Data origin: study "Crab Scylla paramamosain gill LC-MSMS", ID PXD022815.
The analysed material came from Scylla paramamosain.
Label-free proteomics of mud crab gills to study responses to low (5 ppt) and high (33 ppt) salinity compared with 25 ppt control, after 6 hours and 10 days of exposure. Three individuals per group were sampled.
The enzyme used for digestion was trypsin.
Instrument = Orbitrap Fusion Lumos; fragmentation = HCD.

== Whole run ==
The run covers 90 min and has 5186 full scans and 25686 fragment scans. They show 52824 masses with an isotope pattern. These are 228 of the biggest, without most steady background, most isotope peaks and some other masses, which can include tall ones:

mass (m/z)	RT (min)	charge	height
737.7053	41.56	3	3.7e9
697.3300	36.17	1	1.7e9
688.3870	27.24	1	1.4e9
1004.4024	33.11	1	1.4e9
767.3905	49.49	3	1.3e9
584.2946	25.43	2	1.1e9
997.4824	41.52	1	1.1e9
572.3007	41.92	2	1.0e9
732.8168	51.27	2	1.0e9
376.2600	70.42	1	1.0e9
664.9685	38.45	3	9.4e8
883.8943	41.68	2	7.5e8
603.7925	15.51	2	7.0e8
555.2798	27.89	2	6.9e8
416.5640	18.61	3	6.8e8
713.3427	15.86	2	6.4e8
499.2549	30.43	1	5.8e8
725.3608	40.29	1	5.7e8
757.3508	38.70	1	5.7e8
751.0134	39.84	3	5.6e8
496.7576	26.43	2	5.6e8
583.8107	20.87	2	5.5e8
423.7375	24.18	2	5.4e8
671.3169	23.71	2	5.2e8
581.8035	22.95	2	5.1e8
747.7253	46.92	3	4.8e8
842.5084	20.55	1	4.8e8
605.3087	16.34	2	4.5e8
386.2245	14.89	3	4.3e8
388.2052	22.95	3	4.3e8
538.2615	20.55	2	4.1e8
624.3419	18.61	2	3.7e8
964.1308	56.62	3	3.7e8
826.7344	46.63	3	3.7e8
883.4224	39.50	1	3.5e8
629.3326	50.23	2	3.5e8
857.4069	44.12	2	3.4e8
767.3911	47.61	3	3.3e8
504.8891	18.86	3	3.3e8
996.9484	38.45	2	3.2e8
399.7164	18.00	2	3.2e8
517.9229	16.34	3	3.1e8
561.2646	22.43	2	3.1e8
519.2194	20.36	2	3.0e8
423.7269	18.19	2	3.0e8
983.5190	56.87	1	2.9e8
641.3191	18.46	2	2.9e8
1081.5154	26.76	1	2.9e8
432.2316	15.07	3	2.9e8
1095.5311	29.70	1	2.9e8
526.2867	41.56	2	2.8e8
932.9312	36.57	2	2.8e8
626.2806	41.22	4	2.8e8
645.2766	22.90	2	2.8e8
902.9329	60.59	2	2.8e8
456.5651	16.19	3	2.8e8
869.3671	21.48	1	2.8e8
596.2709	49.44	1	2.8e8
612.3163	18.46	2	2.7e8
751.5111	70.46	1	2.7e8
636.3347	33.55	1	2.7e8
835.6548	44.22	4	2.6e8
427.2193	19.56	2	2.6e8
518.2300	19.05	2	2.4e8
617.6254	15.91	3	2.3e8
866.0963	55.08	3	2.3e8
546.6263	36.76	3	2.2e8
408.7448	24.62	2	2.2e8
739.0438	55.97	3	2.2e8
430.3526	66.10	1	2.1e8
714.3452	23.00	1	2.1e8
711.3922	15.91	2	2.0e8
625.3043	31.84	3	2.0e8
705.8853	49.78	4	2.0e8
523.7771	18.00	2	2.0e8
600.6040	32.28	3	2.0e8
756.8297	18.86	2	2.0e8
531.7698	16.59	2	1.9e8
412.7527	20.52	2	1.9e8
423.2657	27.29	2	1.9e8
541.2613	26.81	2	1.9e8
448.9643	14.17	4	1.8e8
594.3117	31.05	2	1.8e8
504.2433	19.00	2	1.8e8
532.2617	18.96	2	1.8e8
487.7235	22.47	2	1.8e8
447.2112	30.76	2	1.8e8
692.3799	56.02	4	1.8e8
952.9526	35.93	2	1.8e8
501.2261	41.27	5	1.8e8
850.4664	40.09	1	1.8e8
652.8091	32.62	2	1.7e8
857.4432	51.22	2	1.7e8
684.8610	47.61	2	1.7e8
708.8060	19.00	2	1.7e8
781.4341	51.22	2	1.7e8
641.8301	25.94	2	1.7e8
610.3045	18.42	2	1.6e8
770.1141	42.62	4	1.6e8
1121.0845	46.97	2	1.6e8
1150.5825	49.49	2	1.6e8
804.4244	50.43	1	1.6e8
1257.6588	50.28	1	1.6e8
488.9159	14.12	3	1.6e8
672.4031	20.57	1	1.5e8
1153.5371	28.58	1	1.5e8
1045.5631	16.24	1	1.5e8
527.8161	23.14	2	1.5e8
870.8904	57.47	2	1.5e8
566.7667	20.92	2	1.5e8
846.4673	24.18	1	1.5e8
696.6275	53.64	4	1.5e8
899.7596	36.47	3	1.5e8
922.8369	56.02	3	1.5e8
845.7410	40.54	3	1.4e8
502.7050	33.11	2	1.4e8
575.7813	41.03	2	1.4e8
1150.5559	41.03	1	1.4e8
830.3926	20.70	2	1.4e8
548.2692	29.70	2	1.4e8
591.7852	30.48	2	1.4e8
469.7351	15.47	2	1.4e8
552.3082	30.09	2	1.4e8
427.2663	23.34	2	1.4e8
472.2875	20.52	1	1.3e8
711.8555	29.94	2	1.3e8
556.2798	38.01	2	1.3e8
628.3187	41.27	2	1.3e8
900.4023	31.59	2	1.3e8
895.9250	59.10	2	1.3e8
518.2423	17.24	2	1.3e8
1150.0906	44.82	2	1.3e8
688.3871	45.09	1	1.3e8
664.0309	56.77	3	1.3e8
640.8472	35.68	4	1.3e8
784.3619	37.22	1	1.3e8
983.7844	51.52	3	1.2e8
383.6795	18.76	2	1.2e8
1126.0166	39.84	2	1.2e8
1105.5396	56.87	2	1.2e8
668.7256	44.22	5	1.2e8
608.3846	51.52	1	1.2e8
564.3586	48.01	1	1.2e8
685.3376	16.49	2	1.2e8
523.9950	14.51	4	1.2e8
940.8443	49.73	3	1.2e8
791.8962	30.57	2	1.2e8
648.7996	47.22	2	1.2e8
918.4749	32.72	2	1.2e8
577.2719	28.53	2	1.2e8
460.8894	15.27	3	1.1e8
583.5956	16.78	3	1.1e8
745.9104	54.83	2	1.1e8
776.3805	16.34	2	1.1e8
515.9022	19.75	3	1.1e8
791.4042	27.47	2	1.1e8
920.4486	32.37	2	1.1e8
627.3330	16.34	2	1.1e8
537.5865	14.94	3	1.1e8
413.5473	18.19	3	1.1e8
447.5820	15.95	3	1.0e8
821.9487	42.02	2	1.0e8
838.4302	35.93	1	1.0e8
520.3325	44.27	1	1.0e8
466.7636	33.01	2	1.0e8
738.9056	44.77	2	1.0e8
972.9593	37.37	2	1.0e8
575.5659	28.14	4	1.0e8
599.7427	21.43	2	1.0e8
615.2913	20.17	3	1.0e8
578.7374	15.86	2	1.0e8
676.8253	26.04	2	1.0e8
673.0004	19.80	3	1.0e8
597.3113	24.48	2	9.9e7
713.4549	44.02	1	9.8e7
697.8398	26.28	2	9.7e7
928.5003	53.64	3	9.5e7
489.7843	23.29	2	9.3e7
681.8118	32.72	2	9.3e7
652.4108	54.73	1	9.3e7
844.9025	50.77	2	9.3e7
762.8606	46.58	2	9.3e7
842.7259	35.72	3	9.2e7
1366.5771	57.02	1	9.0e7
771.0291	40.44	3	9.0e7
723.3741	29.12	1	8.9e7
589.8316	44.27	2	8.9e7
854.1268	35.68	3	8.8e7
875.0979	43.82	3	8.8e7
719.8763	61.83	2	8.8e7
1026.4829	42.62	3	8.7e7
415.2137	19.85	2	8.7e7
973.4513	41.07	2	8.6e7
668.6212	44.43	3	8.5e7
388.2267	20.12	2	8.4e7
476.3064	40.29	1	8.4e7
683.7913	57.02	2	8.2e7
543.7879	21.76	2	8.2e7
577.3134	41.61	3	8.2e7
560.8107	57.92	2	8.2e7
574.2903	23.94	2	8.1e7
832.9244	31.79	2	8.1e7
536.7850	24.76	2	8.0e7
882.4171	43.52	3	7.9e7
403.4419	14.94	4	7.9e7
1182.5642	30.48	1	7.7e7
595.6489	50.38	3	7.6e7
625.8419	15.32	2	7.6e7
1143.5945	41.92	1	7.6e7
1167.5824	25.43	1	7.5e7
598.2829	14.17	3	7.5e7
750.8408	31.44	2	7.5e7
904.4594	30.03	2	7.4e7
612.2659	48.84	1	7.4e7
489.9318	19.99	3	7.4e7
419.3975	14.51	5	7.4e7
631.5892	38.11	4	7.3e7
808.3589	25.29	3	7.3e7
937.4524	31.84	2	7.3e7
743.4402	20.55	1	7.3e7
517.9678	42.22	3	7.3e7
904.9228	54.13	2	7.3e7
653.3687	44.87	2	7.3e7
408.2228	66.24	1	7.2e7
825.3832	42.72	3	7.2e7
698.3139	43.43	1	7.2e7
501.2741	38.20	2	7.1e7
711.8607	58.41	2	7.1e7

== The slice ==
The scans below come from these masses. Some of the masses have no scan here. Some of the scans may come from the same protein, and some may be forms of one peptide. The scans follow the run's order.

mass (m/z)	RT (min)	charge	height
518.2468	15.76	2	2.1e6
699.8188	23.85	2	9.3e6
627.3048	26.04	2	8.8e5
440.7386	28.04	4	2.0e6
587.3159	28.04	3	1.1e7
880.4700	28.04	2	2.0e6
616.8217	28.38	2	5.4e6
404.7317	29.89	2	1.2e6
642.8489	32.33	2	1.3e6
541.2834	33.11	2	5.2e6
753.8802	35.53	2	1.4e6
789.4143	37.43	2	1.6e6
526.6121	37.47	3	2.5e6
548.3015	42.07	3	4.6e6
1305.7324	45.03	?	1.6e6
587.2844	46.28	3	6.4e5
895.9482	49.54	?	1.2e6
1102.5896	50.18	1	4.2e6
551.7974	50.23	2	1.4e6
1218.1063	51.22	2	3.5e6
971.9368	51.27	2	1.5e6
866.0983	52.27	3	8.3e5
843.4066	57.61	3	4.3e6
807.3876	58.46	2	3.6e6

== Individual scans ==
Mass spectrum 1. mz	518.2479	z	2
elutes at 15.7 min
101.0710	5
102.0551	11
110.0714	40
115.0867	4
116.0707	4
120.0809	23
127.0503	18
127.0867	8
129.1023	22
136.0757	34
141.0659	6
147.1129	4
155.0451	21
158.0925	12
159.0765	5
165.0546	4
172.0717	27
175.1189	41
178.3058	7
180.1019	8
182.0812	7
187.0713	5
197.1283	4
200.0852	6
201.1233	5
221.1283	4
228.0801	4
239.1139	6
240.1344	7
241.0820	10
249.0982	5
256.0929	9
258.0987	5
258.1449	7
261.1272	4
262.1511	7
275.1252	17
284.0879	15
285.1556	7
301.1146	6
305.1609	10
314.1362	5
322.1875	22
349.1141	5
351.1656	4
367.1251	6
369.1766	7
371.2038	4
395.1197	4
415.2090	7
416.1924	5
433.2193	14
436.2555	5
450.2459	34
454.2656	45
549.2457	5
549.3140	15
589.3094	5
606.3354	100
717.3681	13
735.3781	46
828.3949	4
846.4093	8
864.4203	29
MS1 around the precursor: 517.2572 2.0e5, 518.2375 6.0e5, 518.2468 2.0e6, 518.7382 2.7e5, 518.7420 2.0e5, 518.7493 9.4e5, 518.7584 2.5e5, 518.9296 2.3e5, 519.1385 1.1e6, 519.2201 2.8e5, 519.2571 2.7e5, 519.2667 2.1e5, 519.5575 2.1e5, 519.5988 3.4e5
Putative peptide: GNEEGVQFR (prob. 99%)
From: Cryptocyanin (O3P69_003805, A0AAW0UDB6)
Fragment assignments: [(175.1189, "y1"), (322.1875, "y2"), (450.2459, "y3"), (549.3140, "y4"), (606.3354, "y5"), (735.3781, "y6"), (864.4203, "y7"), (172.0717, "b2"), (301.1146, "b3"), (158.0925, "y1-NH3"), (305.1609, "y2-NH3"), (433.2193, "y3-NH3"), (589.3094, "y5-NH3"), (717.3681, "y6-H2O"), (846.4093, "y7-H2O"), (155.0451, "b2-NH3"), (284.0879, "b3-NH3"), (159.0765, "int. EG-CO"), (187.0713, "int. EG"), (285.1556, "int. GVQ"), (101.0710, "imm(Q)"), (102.0551, "imm(E)"), (120.0809, "imm(F)")]

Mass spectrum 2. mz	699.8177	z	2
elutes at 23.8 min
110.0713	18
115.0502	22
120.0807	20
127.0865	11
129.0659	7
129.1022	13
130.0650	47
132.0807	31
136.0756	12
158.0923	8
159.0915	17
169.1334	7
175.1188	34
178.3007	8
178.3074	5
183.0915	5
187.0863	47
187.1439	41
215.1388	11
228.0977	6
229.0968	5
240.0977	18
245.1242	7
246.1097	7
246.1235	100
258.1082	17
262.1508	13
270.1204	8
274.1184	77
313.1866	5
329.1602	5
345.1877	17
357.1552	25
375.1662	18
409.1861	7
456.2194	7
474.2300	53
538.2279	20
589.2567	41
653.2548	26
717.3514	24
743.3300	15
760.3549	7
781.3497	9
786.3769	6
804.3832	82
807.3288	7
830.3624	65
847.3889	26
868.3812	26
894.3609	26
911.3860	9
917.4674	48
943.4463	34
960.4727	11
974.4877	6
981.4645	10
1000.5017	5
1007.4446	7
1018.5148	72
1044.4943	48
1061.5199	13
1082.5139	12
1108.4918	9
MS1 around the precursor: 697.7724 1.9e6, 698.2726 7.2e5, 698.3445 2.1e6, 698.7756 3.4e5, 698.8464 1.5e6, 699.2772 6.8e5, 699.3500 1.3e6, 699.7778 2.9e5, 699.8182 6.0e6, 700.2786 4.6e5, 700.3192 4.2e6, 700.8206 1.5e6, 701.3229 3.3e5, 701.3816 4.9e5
Putative peptide: SWTLSK(carb)DEM(ox)SR (prob. 85%)
From: EF-hand domain-containing protein (O3P69_014047, A0AAW0SU72)
Fragment assignments: [(175.1188, "y1"), (262.1508, "y2"), (409.1861, "y3"), (538.2279, "y4"), (653.2548, "y5"), (911.3860, "y7"), (274.1184, "b2"), (375.1662, "b3"), (158.0923, "y1-NH3"), (245.1242, "y2-NH3"), (345.1877, "y3-CH4SO"), (474.2300, "y4-CH4SO"), (589.2567, "y5-CH4SO"), (760.3549, "y6-CH4SO"), (807.3288, "y6-NH3"), (847.3889, "y7-CH4SO"), (894.3609, "y7-NH3"), (960.4727, "y8-CH4SO"), (1007.4446, "y8-NH3"), (1061.5199, "y9-CH4SO"), (1108.4918, "y9-NH3"), (357.1552, "b3-H2O"), (246.1235, "a2"), (159.0915, "imm(W)")]

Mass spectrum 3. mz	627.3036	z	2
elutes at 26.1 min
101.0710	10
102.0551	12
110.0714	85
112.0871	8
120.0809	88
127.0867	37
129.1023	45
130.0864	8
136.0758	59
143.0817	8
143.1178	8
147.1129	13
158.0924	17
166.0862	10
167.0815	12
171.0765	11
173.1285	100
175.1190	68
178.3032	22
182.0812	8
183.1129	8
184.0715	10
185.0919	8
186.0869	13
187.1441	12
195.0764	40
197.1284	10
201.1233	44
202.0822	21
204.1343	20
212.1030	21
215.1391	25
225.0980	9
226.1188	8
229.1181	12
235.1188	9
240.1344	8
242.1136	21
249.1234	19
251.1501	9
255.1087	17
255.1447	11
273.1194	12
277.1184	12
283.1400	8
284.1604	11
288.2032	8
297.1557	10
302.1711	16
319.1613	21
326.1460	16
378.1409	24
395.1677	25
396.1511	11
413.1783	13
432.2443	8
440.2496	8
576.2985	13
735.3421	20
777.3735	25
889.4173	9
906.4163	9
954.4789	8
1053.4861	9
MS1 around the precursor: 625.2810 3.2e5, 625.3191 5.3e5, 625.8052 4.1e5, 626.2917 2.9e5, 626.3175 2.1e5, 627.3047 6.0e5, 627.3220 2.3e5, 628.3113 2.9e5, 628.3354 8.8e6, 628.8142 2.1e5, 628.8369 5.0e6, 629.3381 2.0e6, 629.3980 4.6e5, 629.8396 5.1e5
Putative peptide: SLFESNGSIDGK (prob. 99%)
From: EF-hand domain-containing protein (O3P69_014047, A0AAW0SU72)
Fragment assignments: [(147.1129, "y1"), (204.1343, "y2"), (319.1613, "y3"), (432.2443, "y4"), (576.2985, "y6"), (777.3735, "y8"), (906.4163, "y9"), (1053.4861, "y10"), (201.1233, "b2"), (129.1023, "y1-H2O"), (130.0864, "y1-NH3"), (183.1129, "b2-H2O"), (173.1285, "a2"), (102.0551, "imm(E)"), (120.0809, "imm(F)")]

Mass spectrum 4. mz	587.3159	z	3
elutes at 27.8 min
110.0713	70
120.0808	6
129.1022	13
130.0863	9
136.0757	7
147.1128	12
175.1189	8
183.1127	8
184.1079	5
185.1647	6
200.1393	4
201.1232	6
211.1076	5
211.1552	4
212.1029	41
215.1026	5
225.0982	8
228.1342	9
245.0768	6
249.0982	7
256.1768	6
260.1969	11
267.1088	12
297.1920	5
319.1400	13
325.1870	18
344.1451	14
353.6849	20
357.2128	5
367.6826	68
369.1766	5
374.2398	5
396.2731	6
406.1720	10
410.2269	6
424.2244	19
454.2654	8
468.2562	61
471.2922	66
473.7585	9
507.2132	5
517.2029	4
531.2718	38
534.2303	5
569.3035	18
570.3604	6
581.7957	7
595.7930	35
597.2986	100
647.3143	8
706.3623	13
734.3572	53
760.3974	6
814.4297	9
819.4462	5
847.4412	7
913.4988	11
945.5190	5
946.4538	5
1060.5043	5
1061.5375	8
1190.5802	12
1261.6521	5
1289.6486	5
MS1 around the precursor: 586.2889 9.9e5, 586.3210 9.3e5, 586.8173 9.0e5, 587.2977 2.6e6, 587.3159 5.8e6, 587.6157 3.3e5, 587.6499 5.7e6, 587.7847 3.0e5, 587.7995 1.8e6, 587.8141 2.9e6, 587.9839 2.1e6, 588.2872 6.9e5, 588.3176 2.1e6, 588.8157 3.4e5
Putative peptide: RVPDEHIVDEVPNIK (prob. 99%)
From: Cryptocyanin (O3P69_003805, A0AAW0UDB6)
Fragment assignments: [(147.1128, "y1"), (260.1969, "y2"), (374.2398, "y3"), (471.2922, "y4"), (570.3604, "y5"), (814.4297, "y7"), (913.4988, "y8"), (256.1768, "b2"), (468.2562, "b4"), (597.2986, "b5"), (734.3572, "b6"), (367.6826, "b6^2+"), (847.4412, "b7"), (424.2244, "b7^2+"), (473.7585, "b8^2+"), (1061.5375, "b9"), (531.2718, "b9^2+"), (1190.5802, "b10"), (595.7930, "b10^2+"), (1289.6486, "b11"), (129.1022, "y1-H2O"), (130.0863, "y1-NH3"), (357.2128, "y3-NH3"), (454.2654, "y4-NH3"), (120.0808, "b2-NH3^2+"), (569.3035, "a5"), (706.3623, "a6"), (819.4462, "a7"), (1261.6521, "a11"), (184.1079, "int. PN-CO"), (200.1393, "int. NI-CO"), (212.1029, "int. PN"), (215.1026, "int. VD"), (228.1342, "int. NI"), (245.0768, "int. DE"), (249.0982, "int. EH-H2O"), (267.1088, "int. EH"), (325.1870, "int. PNI"), (344.1451, "int. VDE"), (110.0713, "imm(H)")]

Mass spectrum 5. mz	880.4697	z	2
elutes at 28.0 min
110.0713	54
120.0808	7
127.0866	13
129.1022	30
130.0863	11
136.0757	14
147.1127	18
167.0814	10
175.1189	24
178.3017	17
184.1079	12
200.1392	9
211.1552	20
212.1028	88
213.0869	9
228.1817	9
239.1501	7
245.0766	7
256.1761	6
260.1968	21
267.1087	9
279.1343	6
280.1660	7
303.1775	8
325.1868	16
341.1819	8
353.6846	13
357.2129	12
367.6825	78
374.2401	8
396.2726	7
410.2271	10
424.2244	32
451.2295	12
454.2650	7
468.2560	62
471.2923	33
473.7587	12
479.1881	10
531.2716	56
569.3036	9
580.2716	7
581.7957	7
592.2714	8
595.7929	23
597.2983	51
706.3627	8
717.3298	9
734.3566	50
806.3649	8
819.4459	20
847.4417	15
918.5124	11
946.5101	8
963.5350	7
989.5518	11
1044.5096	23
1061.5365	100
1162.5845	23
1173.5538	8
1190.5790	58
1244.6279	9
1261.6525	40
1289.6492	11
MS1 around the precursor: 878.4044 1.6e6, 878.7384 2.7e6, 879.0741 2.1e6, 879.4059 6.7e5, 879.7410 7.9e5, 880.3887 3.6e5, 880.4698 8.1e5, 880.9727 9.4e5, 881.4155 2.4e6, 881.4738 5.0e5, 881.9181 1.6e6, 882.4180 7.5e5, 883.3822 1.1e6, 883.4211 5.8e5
Same neutral mass as scan 4, in a different charge state and at about the same time. Shared peaks include that scan's b9^2+, b10, b10^2+, b11, y1, y2, y3 and y4.
Putative peptide: RVPDEHIVDEVPNIK (prob. 99%)
From: Cryptocyanin (O3P69_003805, A0AAW0UDB6)
Fragment assignments: [(147.1127, "y1"), (260.1968, "y2"), (374.2401, "y3"), (471.2923, "y4"), (256.1761, "b2"), (468.2560, "b4"), (597.2983, "b5"), (734.3566, "b6"), (847.4417, "b7"), (424.2244, "b7^2+"), (946.5101, "b8"), (473.7587, "b8^2+"), (1061.5365, "b9"), (531.2716, "b9^2+"), (1190.5790, "b10"), (595.7929, "b10^2+"), (1289.6492, "b11"), (129.1022, "y1-H2O"), (130.0863, "y1-NH3"), (357.2129, "y3-NH3"), (454.2650, "y4-NH3"), (239.1501, "b2-NH3"), (451.2295, "b4-NH3"), (580.2716, "b5-NH3"), (717.3298, "b6-NH3"), (1044.5096, "b9-NH3"), (1173.5538, "b10-NH3"), (228.1817, "a2"), (569.3036, "a5"), (706.3627, "a6"), (819.4459, "a7"), (918.5124, "a8"), (1162.5845, "a10"), (1261.6525, "a11"), (184.1079, "int. PN-CO"), (212.1028, "int. PN"), (213.0869, "int. PD"), (245.0766, "int. DE"), (267.1087, "int. EH"), (325.1868, "int. PNI"), (479.1881, "int. PDEH"), (592.2714, "int. PDEHI"), (110.0713, "imm(H)")]

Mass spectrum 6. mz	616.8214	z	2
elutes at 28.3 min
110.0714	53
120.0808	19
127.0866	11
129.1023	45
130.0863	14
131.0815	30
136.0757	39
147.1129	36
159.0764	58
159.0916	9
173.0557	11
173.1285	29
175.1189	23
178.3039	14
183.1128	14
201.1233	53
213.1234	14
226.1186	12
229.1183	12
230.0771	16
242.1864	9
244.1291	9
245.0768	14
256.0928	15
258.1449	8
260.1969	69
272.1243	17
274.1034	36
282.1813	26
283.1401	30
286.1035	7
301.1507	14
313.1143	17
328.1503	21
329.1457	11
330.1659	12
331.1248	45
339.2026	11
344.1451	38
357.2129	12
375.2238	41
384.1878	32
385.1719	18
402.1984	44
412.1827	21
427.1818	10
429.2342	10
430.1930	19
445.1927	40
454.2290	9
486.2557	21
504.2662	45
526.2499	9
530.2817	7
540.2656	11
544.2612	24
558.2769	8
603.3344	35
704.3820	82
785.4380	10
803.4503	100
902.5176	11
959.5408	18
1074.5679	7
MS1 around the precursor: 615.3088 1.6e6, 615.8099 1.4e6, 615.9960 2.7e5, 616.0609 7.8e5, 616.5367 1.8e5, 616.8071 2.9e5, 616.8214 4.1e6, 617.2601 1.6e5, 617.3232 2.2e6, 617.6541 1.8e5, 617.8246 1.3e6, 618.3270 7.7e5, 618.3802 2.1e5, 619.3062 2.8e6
Putative peptide: TGDGVVTVEDLK (prob. 99%)
From: EF-hand domain-containing protein (O3P69_014047, A0AAW0SU72)
Fragment assignments: [(147.1129, "y1"), (260.1969, "y2"), (375.2238, "y3"), (504.2662, "y4"), (603.3344, "y5"), (704.3820, "y6"), (803.4503, "y7"), (902.5176, "y8"), (959.5408, "y9"), (1074.5679, "y10"), (159.0764, "b2"), (274.1034, "b3"), (331.1248, "b4"), (430.1930, "b5"), (129.1023, "y1-H2O"), (130.0863, "y1-NH3"), (242.1864, "y2-H2O"), (357.2129, "y3-H2O"), (486.2557, "y4-H2O"), (785.4380, "y7-H2O"), (256.0928, "b3-H2O"), (313.1143, "b4-H2O"), (412.1827, "b5-H2O"), (131.0815, "a2"), (402.1984, "a5"), (173.0557, "int. GD"), (173.1285, "int. VT-CO"), (183.1128, "int. VT-H2O"), (201.1233, "int. VT"), (229.1183, "int. VE"), (230.0771, "int. GDG"), (245.0768, "int. ED"), (272.1243, "int. DGV"), (329.1457, "int. GDGV"), (330.1659, "int. TVE"), (344.1451, "int. VED"), (429.2342, "int. VTVE"), (445.1927, "int. TVED")]

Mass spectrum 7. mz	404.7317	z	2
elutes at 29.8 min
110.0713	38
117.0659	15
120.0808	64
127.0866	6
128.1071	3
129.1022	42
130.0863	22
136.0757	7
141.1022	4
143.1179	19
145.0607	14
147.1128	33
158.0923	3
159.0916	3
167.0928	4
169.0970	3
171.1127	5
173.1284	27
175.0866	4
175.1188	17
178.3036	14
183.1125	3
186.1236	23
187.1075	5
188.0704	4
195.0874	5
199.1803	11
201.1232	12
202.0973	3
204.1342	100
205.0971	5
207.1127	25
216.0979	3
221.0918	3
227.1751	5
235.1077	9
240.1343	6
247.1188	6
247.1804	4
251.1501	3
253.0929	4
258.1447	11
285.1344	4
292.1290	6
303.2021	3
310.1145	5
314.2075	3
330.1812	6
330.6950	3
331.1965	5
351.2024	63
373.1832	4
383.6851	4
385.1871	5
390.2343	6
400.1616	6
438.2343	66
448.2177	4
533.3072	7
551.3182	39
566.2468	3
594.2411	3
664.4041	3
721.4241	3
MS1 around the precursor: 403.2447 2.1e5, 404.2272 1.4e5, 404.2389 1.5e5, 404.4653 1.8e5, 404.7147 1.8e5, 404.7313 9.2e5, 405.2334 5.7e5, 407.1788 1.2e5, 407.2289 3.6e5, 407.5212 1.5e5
Putative peptide: SGILSFGK (prob. 99%)
From: EF-hand domain-containing protein (O3P69_014047, A0AAW0SU72)
Fragment assignments: [(147.1128, "y1"), (204.1342, "y2"), (351.2024, "y3"), (438.2343, "y4"), (551.3182, "y5"), (664.4041, "y6"), (721.4241, "y7"), (145.0607, "b2"), (258.1447, "b3"), (129.1022, "y1-H2O"), (130.0863, "y1-NH3"), (186.1236, "y2-H2O"), (187.1075, "y2-NH3"), (533.3072, "y5-H2O"), (240.1343, "b3-H2O"), (117.0659, "a2"), (143.1179, "int. GI-CO"), (171.1127, "int. GI"), (173.1284, "int. LS-CO"), (183.1125, "int. LS-H2O"), (199.1803, "int. IL-CO"), (201.1232, "int. LS"), (205.0971, "int. FG"), (207.1127, "int. SF-CO"), (227.1751, "int. IL"), (235.1077, "int. SF"), (292.1290, "int. SFG"), (314.2075, "int. ILS"), (120.0808, "imm(F)")]

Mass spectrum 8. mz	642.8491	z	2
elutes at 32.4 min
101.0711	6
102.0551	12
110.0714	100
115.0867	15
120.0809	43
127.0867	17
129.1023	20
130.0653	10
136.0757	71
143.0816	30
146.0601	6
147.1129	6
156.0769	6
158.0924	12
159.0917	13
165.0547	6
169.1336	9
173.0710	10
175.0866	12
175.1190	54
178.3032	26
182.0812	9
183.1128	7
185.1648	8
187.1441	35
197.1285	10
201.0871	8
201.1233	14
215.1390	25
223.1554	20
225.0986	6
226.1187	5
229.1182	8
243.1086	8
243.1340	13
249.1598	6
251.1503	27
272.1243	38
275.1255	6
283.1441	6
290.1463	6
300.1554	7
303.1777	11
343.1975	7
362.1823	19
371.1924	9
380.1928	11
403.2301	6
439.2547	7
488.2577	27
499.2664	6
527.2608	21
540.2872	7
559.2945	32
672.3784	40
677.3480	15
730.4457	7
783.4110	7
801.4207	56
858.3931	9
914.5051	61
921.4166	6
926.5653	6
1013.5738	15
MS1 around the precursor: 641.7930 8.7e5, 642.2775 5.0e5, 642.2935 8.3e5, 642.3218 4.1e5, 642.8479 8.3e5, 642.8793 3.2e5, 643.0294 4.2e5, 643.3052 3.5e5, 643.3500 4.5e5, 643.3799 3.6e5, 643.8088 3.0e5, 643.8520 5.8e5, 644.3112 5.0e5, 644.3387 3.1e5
Putative peptide: AAEVLELAGNAAR (prob. 99%)
From: Histone H2A (O3P69_012350, A0AAW0SD18)
Fragment assignments: [(175.1190, "y1"), (488.2577, "y5"), (559.2945, "y6"), (672.3784, "y7"), (801.4207, "y8"), (914.5051, "y9"), (1013.5738, "y10"), (143.0816, "b2"), (272.1243, "b3"), (371.1924, "b4"), (158.0924, "y1-NH3"), (783.4110, "y8-H2O"), (115.0867, "a2"), (343.1975, "a4"), (243.1086, "int. AGN"), (300.1554, "int. AEV"), (102.0551, "imm(E)")]

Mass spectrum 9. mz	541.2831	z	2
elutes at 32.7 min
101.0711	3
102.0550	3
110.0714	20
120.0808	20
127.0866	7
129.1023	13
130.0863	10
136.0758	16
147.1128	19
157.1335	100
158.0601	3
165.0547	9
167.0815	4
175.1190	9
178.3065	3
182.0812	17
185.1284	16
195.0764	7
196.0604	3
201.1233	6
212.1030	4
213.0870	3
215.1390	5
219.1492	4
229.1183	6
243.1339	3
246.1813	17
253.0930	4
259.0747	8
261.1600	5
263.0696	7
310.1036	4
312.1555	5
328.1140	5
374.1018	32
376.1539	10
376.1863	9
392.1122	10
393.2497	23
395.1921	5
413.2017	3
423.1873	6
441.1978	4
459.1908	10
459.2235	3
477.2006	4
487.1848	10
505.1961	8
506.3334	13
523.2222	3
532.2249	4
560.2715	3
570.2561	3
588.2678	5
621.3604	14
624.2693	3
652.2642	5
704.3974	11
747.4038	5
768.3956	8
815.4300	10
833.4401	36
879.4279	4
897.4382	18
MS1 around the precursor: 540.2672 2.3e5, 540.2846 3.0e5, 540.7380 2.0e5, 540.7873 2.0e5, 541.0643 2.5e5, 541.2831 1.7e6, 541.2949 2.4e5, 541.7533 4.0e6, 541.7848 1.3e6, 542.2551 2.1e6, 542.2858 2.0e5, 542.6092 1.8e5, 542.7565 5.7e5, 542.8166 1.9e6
Putative peptide: AIEM(ox)DLFVK (prob. 99%)
From: Cryptocyanin (O3P69_003805, A0AAW0UDB6)
Fragment assignments: [(147.1128, "y1"), (246.1813, "y2"), (393.2497, "y3"), (506.3334, "y4"), (621.3604, "y5"), (768.3956, "y6"), (897.4382, "y7"), (185.1284, "b2"), (129.1023, "y1-H2O"), (130.0863, "y1-NH3"), (704.3974, "y6-CH4SO"), (376.1863, "y6-NH3^2+"), (833.4401, "y7-CH4SO"), (879.4279, "y7-H2O"), (157.1335, "a2"), (201.1233, "int. DL-CO"), (215.1390, "int. IE-CO"), (229.1183, "int. DL"), (243.1339, "int. IE"), (261.1600, "int. LF"), (263.0696, "int. M(ox)D"), (374.1018, "int. EM(ox)D-H2O"), (376.1539, "int. M(ox)DL"), (392.1122, "int. EM(ox)D"), (505.1961, "int. IEM(ox)D"), (523.2222, "int. M(ox)DLF"), (102.0550, "imm(E)"), (120.0808, "imm(F)")]

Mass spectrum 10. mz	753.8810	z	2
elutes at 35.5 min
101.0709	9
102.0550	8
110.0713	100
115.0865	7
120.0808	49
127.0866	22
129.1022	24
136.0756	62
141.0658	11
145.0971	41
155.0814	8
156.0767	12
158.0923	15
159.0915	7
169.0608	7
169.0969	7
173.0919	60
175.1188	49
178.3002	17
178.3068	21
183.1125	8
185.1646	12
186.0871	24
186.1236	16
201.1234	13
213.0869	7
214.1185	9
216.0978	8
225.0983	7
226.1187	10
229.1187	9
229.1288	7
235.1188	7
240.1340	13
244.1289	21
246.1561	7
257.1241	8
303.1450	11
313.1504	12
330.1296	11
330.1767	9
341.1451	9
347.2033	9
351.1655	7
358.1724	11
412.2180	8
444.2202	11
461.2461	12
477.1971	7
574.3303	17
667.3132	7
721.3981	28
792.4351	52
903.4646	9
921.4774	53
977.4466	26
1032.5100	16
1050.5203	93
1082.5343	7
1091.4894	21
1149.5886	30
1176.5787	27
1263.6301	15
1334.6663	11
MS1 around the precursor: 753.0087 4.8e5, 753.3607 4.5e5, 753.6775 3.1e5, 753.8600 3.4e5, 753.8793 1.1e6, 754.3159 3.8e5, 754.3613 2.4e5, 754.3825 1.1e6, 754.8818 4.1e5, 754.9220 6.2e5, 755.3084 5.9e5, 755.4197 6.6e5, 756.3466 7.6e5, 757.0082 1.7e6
Putative peptide: TAANVEEAFINTAR (prob. 99%)
From: Ras-related protein Rab-2 (O3P69_001958, A0AAW0V0H0)
Fragment assignments: [(175.1188, "y1"), (246.1561, "y2"), (347.2033, "y3"), (461.2461, "y4"), (574.3303, "y5"), (721.3981, "y6"), (792.4351, "y7"), (921.4774, "y8"), (1050.5203, "y9"), (1149.5886, "y10"), (1263.6301, "y11"), (1334.6663, "y12"), (173.0919, "b2"), (244.1289, "b3"), (358.1724, "b4"), (158.0923, "y1-NH3"), (229.1288, "y2-NH3"), (330.1767, "y3-NH3"), (444.2202, "y4-NH3"), (903.4646, "y8-H2O"), (1032.5100, "y9-H2O"), (155.0814, "b2-H2O"), (226.1187, "b3-H2O"), (341.1451, "b4-NH3"), (145.0971, "a2"), (186.0871, "int. AN"), (186.1236, "int. NV-CO"), (201.1234, "int. VE-CO"), (214.1185, "int. NV"), (216.0978, "int. NT"), (229.1187, "int. VE"), (257.1241, "int. AAN"), (330.1296, "int. EEA"), (477.1971, "int. EEAF"), (102.0550, "imm(E)"), (120.0808, "imm(F)")]

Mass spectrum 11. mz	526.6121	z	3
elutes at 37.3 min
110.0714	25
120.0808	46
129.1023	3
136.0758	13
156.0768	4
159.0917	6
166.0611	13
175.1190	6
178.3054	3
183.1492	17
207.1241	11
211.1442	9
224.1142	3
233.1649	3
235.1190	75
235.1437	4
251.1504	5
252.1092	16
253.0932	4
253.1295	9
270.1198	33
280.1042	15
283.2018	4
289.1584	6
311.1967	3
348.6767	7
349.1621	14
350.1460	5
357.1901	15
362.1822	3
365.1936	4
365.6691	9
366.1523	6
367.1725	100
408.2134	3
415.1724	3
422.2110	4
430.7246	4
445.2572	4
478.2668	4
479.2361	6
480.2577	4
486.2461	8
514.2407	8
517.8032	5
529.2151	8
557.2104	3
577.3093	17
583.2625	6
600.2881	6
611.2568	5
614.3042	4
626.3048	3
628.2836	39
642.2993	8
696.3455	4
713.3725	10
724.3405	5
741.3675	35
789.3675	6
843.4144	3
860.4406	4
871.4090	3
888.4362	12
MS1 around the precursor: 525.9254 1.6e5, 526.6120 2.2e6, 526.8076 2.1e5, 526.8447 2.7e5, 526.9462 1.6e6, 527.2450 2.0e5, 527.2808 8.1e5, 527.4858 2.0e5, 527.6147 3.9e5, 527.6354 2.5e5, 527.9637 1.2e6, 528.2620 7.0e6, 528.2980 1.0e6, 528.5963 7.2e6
Putative peptide: VYNHNIFIPIPHN (prob. 99%)
From: Cryptocyanin (O3P69_003805, A0AAW0UDB6)
Fragment assignments: [(270.1198, "y2"), (367.1725, "y3"), (480.2577, "y4"), (577.3093, "y5"), (289.1584, "y5^2+"), (514.2407, "b4"), (628.2836, "b5"), (741.3675, "b6"), (888.4362, "b7"), (252.1092, "y2-H2O"), (253.0932, "y2-NH3"), (349.1621, "y3-H2O"), (350.1460, "y3-NH3"), (611.2568, "b5-NH3"), (724.3405, "b6-NH3"), (362.1822, "b6-H2O^2+"), (871.4090, "b7-NH3"), (235.1437, "a2"), (486.2461, "a4"), (600.2881, "a5"), (713.3725, "a6"), (860.4406, "a7"), (183.1492, "int. IP-CO"), (207.1241, "int. PH-CO"), (211.1442, "int. IP"), (235.1190, "int. PH"), (365.1936, "int. HNI"), (366.1523, "int. NHN"), (415.1724, "int. YNH"), (445.2572, "int. PIPH"), (479.2361, "int. NHNI"), (529.2151, "int. YNHN"), (110.0714, "imm(H)"), (120.0808, "imm(F)"), (136.0758, "imm(Y)")]

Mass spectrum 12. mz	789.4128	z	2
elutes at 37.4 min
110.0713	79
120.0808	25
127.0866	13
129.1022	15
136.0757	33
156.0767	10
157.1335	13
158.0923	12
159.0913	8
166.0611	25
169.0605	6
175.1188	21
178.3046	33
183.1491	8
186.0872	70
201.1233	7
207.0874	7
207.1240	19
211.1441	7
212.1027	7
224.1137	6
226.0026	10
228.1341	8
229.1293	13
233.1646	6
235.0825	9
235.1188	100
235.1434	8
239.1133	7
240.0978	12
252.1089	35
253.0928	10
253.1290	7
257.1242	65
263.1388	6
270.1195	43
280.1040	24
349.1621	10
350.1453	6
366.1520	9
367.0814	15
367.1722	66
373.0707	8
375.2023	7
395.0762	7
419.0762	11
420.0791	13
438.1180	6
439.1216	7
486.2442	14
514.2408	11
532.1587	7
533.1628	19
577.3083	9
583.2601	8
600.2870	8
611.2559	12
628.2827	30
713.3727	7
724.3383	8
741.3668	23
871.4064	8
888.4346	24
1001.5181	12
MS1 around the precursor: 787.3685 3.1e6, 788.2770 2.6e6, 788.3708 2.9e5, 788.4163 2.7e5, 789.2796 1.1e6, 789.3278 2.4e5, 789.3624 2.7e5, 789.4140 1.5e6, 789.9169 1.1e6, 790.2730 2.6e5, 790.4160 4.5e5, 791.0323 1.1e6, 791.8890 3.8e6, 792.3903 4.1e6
The same neutral mass as scan 11, in a different charge state and at about the same time. The peaks in common include scan 11's b4, b5, b6, b7, y2, y3 and y5.
Putative peptide: VYNHNIFIPIPHN (prob. 99%)
From: Cryptocyanin (O3P69_003805, A0AAW0UDB6)
Fragment assignments: [(270.1195, "y2"), (367.1722, "y3"), (577.3083, "y5"), (263.1388, "b2"), (514.2408, "b4"), (628.2827, "b5"), (741.3668, "b6"), (888.4346, "b7"), (1001.5181, "b8"), (252.1089, "y2-H2O"), (253.0928, "y2-NH3"), (349.1621, "y3-H2O"), (350.1453, "y3-NH3"), (611.2559, "b5-NH3"), (724.3383, "b6-NH3"), (871.4064, "b7-NH3"), (235.1434, "a2"), (486.2442, "a4"), (600.2870, "a5"), (713.3727, "a6"), (366.1520, "int. NHN"), (375.2023, "int. NIF"), (110.0713, "imm(H)"), (120.0808, "imm(F)"), (136.0757, "imm(Y)")]

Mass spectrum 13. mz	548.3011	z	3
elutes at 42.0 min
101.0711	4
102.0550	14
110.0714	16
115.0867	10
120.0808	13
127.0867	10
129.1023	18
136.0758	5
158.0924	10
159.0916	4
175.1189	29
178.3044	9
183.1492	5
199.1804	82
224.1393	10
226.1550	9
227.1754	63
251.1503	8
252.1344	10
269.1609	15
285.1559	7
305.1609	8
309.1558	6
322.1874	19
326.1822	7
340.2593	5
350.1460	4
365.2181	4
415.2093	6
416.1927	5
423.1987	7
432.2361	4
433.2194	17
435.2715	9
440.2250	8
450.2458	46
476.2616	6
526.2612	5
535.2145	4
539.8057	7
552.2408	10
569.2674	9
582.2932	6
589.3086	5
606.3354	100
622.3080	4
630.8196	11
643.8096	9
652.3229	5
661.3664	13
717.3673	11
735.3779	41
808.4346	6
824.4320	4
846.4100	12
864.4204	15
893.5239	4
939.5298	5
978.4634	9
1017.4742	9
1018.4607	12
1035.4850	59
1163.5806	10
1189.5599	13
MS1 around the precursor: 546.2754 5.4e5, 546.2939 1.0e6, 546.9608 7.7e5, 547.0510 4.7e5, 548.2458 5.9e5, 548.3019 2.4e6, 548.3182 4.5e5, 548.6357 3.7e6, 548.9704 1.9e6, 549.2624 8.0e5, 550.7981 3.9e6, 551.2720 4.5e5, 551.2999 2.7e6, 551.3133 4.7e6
Putative peptide: no peptide assigned

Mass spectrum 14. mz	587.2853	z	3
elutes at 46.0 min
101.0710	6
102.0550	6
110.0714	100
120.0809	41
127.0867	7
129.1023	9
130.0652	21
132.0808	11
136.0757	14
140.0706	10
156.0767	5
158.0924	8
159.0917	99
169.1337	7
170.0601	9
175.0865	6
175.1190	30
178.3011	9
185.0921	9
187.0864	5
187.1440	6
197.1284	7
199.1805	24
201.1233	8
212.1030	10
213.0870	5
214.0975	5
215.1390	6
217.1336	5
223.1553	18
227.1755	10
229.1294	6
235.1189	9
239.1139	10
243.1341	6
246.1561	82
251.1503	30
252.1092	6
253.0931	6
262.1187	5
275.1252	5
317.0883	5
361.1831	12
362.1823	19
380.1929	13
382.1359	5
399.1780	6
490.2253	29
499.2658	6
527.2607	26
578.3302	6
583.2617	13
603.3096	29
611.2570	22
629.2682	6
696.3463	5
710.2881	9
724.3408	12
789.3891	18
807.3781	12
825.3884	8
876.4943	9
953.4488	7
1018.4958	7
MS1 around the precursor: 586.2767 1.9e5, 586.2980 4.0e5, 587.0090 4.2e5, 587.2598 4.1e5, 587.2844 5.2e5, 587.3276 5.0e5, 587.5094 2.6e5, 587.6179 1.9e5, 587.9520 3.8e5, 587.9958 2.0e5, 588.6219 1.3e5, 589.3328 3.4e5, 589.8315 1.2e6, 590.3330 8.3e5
Putative peptide: ETFNHLTQWLEDAR (prob. 99%)
From: Ras-related protein Rab-2 (O3P69_001958, A0AAW0V0H0)
Fragment assignments: [(175.1190, "y1"), (246.1561, "y2"), (361.1831, "y3"), (490.2253, "y4"), (603.3096, "y5"), (789.3891, "y6"), (1018.4958, "y8"), (629.2682, "b5"), (158.0924, "y1-NH3"), (229.1294, "y2-NH3"), (213.0870, "b2-H2O"), (611.2570, "b5-H2O"), (724.3408, "b6-H2O"), (825.3884, "b7-H2O"), (953.4488, "b8-H2O"), (102.0550, "a1"), (187.1440, "int. LT-CO"), (197.1284, "int. LT-H2O"), (215.1390, "int. LT"), (223.1553, "int. HL-CO"), (243.1341, "int. LE"), (251.1503, "int. HL"), (252.1092, "int. NH"), (262.1187, "int. FN"), (399.1780, "int. FNH"), (101.0710, "imm(Q)"), (110.0714, "imm(H)"), (120.0809, "imm(F)"), (159.0917, "imm(W)")]

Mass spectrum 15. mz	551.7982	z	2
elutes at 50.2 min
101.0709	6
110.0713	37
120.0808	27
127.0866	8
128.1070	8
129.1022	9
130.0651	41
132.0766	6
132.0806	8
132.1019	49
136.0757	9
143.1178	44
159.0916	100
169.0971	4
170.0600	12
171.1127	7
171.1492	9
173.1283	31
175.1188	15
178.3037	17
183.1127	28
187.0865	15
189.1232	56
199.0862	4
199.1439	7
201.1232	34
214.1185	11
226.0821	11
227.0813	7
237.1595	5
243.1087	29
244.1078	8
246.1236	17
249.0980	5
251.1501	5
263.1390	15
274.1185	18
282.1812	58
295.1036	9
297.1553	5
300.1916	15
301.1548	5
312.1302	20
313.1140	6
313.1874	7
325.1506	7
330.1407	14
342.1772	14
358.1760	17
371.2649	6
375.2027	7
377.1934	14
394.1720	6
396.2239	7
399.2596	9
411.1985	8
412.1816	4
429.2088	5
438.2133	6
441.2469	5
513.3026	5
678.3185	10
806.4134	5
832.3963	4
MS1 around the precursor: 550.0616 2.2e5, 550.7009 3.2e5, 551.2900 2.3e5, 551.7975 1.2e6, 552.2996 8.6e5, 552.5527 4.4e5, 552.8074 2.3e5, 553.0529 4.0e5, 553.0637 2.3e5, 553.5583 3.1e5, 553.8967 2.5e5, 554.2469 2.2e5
Putative peptide: VTVVNQSWGL (prob. 99%)
From: EF-hand domain-containing protein (O3P69_014047, A0AAW0SU72)
Fragment assignments: [(132.1019, "y1"), (189.1232, "y2"), (375.2027, "y3"), (201.1232, "b2"), (300.1916, "b3"), (399.2596, "b4"), (513.3026, "b5"), (171.1127, "y2-H2O"), (183.1127, "b2-H2O"), (282.1812, "b3-H2O"), (173.1283, "a2"), (371.2649, "a4"), (312.1302, "int. NQS-H2O"), (313.1874, "int. VVN"), (330.1407, "int. NQS"), (342.1772, "int. VNQ"), (429.2088, "int. VNQS"), (441.2469, "int. VVNQ"), (101.0709, "imm(Q)"), (159.0916, "imm(W)")]

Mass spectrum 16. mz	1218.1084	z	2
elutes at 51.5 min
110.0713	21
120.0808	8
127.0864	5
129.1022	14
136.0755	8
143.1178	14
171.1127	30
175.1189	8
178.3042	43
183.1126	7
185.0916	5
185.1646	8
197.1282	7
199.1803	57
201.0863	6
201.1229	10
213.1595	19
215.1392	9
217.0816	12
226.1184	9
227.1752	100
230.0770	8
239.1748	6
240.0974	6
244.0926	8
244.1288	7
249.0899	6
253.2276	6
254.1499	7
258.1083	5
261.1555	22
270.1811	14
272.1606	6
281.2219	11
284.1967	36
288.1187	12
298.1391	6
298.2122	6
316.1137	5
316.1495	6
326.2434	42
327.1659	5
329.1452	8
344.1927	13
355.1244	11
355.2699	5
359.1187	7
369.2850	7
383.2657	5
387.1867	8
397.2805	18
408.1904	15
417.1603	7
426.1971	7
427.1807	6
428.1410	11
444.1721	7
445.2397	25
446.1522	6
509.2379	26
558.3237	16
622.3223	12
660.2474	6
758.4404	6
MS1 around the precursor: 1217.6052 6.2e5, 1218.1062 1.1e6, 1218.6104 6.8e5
Putative peptide: LLVAVTDAEQDVNDESIITM(ox)NK selected as M+1 (prob. 90%)
From: Cryptocyanin (O3P69_003805, A0AAW0UDB6) (or a close relative)
Fragment assignments: [(261.1555, "y2"), (408.1904, "y3"), (509.2379, "y4"), (622.3223, "y5"), (227.1752, "b2"), (326.2434, "b3"), (397.2805, "b4"), (129.1022, "y1-H2O"), (244.1288, "y2-NH3"), (344.1927, "y3-CH4SO"), (445.2397, "y4-CH4SO"), (558.3237, "y5-CH4SO"), (758.4404, "y7-CH4SO"), (199.1803, "a2"), (369.2850, "a4"), (254.1499, "int. AVT-H2O"), (270.1811, "int. VAV"), (272.1606, "int. AVT"), (284.1967, "int. LVA"), (288.1187, "int. TDA"), (298.1391, "int. VTD-H2O"), (316.1137, "int. DAE"), (316.1495, "int. VTD"), (329.1452, "int. AEQ"), (359.1187, "int. NDE"), (383.2657, "int. LVAV"), (387.1867, "int. AVTD"), (417.1603, "int. TDAE"), (444.1721, "int. DAEQ"), (446.1522, "int. NDES")]

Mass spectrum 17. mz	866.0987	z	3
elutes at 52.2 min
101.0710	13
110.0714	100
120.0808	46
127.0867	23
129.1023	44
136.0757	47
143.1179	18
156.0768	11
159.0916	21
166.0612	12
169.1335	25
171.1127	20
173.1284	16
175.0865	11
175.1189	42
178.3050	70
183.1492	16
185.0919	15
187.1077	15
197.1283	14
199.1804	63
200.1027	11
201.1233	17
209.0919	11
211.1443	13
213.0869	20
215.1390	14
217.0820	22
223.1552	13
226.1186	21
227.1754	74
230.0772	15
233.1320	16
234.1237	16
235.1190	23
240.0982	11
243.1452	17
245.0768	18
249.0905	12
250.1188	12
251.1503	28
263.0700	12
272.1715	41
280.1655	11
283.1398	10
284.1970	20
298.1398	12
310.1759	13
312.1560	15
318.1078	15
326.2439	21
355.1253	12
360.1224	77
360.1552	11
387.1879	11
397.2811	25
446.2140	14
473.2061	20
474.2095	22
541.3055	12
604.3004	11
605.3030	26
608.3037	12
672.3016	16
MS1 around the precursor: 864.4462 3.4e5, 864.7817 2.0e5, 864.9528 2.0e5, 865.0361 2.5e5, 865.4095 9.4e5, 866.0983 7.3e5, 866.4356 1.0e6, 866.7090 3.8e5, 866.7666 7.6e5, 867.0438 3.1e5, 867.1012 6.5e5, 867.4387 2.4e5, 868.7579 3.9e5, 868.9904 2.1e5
Putative peptide: LLVAVTDAQQDVNDESIITM(ox)NKY (prob. 45%)
From: Cryptocyanin (O3P69_003805, A0AAW0UDB6), if the peptide is right
Fragment assignments: [(310.1759, "y2"), (672.3016, "y5"), (227.1754, "b2"), (326.2439, "b3"), (397.2811, "b4"), (608.3037, "y5-CH4SO"), (199.1804, "a2"), (101.0710, "imm(Q)"), (136.0757, "imm(Y)")]

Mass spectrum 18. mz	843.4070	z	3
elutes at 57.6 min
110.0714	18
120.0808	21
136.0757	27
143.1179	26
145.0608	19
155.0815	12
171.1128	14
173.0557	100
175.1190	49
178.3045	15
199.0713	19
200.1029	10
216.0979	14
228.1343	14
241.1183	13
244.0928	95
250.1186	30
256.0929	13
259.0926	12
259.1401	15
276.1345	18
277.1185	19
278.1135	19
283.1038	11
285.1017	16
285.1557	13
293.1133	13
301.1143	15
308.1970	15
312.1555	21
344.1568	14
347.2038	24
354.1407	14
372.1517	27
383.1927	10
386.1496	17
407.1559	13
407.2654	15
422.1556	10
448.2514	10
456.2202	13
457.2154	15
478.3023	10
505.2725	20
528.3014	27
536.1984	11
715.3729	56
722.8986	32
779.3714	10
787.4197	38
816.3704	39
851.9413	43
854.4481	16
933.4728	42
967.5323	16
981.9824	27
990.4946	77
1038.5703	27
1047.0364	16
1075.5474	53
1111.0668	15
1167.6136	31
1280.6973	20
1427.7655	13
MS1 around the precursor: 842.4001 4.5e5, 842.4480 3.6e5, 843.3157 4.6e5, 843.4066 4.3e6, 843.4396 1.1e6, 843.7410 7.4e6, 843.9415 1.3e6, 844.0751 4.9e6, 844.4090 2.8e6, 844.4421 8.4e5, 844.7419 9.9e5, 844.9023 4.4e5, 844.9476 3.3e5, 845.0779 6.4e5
Putative peptide: DGAAGINYEEFLEALRPSM(ox)TATR (prob. 85%)
From: EF-hand domain-containing protein (O3P69_014047, A0AAW0SU72)
Fragment assignments: [(175.1190, "y1"), (347.2038, "y3"), (448.2514, "y4"), (779.3714, "y7"), (173.0557, "b2"), (244.0928, "b3"), (372.1517, "b5"), (259.1401, "y2-NH3"), (715.3729, "y7-CH4SO"), (354.1407, "b5-H2O"), (145.0608, "a2"), (216.0979, "a3"), (344.1568, "a5"), (200.1029, "int. GAA"), (285.1557, "int. GIN"), (407.1559, "int. NYE"), (422.1556, "int. YEE"), (536.1984, "int. NYEE"), (120.0808, "imm(F)"), (136.0757, "imm(Y)")]

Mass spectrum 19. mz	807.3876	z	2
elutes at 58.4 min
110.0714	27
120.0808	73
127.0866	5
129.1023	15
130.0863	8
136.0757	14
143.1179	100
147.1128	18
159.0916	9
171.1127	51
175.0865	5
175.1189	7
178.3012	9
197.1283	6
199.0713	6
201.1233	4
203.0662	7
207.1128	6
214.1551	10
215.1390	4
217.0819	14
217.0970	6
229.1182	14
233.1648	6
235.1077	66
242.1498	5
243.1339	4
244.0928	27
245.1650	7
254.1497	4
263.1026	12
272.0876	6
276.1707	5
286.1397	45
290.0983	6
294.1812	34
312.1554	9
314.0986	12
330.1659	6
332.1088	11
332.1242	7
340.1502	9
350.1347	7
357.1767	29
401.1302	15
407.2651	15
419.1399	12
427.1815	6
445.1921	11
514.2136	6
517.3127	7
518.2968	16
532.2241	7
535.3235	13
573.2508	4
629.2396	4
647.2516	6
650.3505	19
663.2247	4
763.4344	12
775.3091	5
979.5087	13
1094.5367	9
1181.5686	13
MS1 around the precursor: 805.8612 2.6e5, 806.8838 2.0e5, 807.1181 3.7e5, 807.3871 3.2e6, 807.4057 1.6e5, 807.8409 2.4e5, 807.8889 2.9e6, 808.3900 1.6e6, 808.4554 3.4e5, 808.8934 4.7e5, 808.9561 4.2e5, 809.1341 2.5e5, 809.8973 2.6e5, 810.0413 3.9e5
Putative peptide: GLDFSDSEIDQLFK (prob. 99%)
From: EF-hand domain-containing protein (O3P69_014047, A0AAW0SU72)
Fragment assignments: [(147.1128, "y1"), (294.1812, "y2"), (407.2651, "y3"), (535.3235, "y4"), (650.3505, "y5"), (763.4344, "y6"), (979.5087, "y8"), (1094.5367, "y9"), (1181.5686, "y10"), (171.1127, "b2"), (286.1397, "b3"), (129.1023, "y1-H2O"), (130.0863, "y1-NH3"), (276.1707, "y2-H2O"), (517.3127, "y4-H2O"), (518.2968, "y4-NH3"), (143.1179, "a2"), (199.0713, "int. SE-H2O"), (201.1233, "int. LD-CO"), (203.0662, "int. SD"), (207.1128, "int. FS-CO"), (214.1551, "int. QL-CO"), (215.1390, "int. EI-CO"), (217.0819, "int. SE"), (217.0970, "int. FS-H2O"), (229.1182, "int. LD"), (235.1077, "int. FS"), (242.1498, "int. QL"), (243.1339, "int. EI"), (244.0928, "int. DQ"), (263.1026, "int. DF"), (272.0876, "int. SDS-H2O"), (290.0983, "int. SDS"), (312.1554, "int. SEI-H2O"), (314.0986, "int. DSE-H2O"), (330.1659, "int. SEI"), (332.1088, "int. DSE"), (332.1242, "int. DFS-H2O"), (350.1347, "int. DFS"), (357.1767, "int. IDQ"), (419.1399, "int. SDSE"), (445.1921, "int. DSEI"), (120.0808, "imm(F)")]

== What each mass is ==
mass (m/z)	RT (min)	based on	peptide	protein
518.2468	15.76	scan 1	GNEEGVQFR	Cryptocyanin (A0AAW0UDB6)
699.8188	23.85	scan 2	SWTLSK(carb)DEM(ox)SR	EF-hand domain-containing protein (A0AAW0SU72)
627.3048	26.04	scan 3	SLFESNGSIDGK	EF-hand domain-containing protein (A0AAW0SU72)
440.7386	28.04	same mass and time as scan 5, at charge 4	RVPDEHIVDEVPNIK	Cryptocyanin (A0AAW0UDB6)
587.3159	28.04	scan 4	RVPDEHIVDEVPNIK	Cryptocyanin (A0AAW0UDB6)
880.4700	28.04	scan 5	RVPDEHIVDEVPNIK	Cryptocyanin (A0AAW0UDB6)
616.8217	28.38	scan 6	TGDGVVTVEDLK	EF-hand domain-containing protein (A0AAW0SU72)
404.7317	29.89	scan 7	SGILSFGK	EF-hand domain-containing protein (A0AAW0SU72)
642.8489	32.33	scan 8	AAEVLELAGNAAR	Histone H2A (A0AAW0SD18)
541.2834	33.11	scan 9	AIEM(ox)DLFVK	Cryptocyanin (A0AAW0UDB6)
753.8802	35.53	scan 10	TAANVEEAFINTAR	Ras-related protein Rab-2 (A0AAW0V0H0)
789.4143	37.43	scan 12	VYNHNIFIPIPHN	Cryptocyanin (A0AAW0UDB6)
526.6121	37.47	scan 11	VYNHNIFIPIPHN	Cryptocyanin (A0AAW0UDB6)
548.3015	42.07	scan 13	unknown	-
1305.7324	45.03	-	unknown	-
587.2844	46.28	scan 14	ETFNHLTQWLEDAR	Ras-related protein Rab-2 (A0AAW0V0H0)
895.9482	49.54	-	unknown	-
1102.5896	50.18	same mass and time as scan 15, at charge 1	VTVVNQSWGL	EF-hand domain-containing protein (A0AAW0SU72)
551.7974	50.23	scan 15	VTVVNQSWGL	EF-hand domain-containing protein (A0AAW0SU72)
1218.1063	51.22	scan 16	LLVAVTDAEQDVNDESIITM(ox)NK selected as M+1	Cryptocyanin (A0AAW0UDB6) (or a close relative)
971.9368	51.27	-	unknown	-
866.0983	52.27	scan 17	LLVAVTDAQQDVNDESIITM(ox)NKY (only a guess)	Cryptocyanin (A0AAW0UDB6), if the peptide is right
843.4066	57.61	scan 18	DGAAGINYEEFLEALRPSM(ox)TATR	EF-hand domain-containing protein (A0AAW0SU72)
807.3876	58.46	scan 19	GLDFSDSEIDQLFK	EF-hand domain-containing protein (A0AAW0SU72)

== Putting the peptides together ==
- Scans 1, 4, 5, 9, 11, 12 and 16: 5 peptides of Cryptocyanin (O3P69_003805, A0AAW0UDB6). These scans cover residues 528-536, 593-623, 646-660 and 666-678 of its 678 residues. 1 of the peptides could also come from a close relative. Scan 17 may belong here too.
- Scans 2, 3, 6, 7, 15, 18 and 19: 7 peptides of EF-hand domain-containing protein (O3P69_014047, A0AAW0SU72). These scans cover residues 74-81, 91-101, 107-120, 125-147, 161-172, 199-210 and 234-243 of its 243 residues.
- Scans 10 and 14: 2 peptides of Ras-related protein Rab-2 (O3P69_001958, A0AAW0V0H0). These scans cover residues 93-106 and 153-166 of its 214 residues.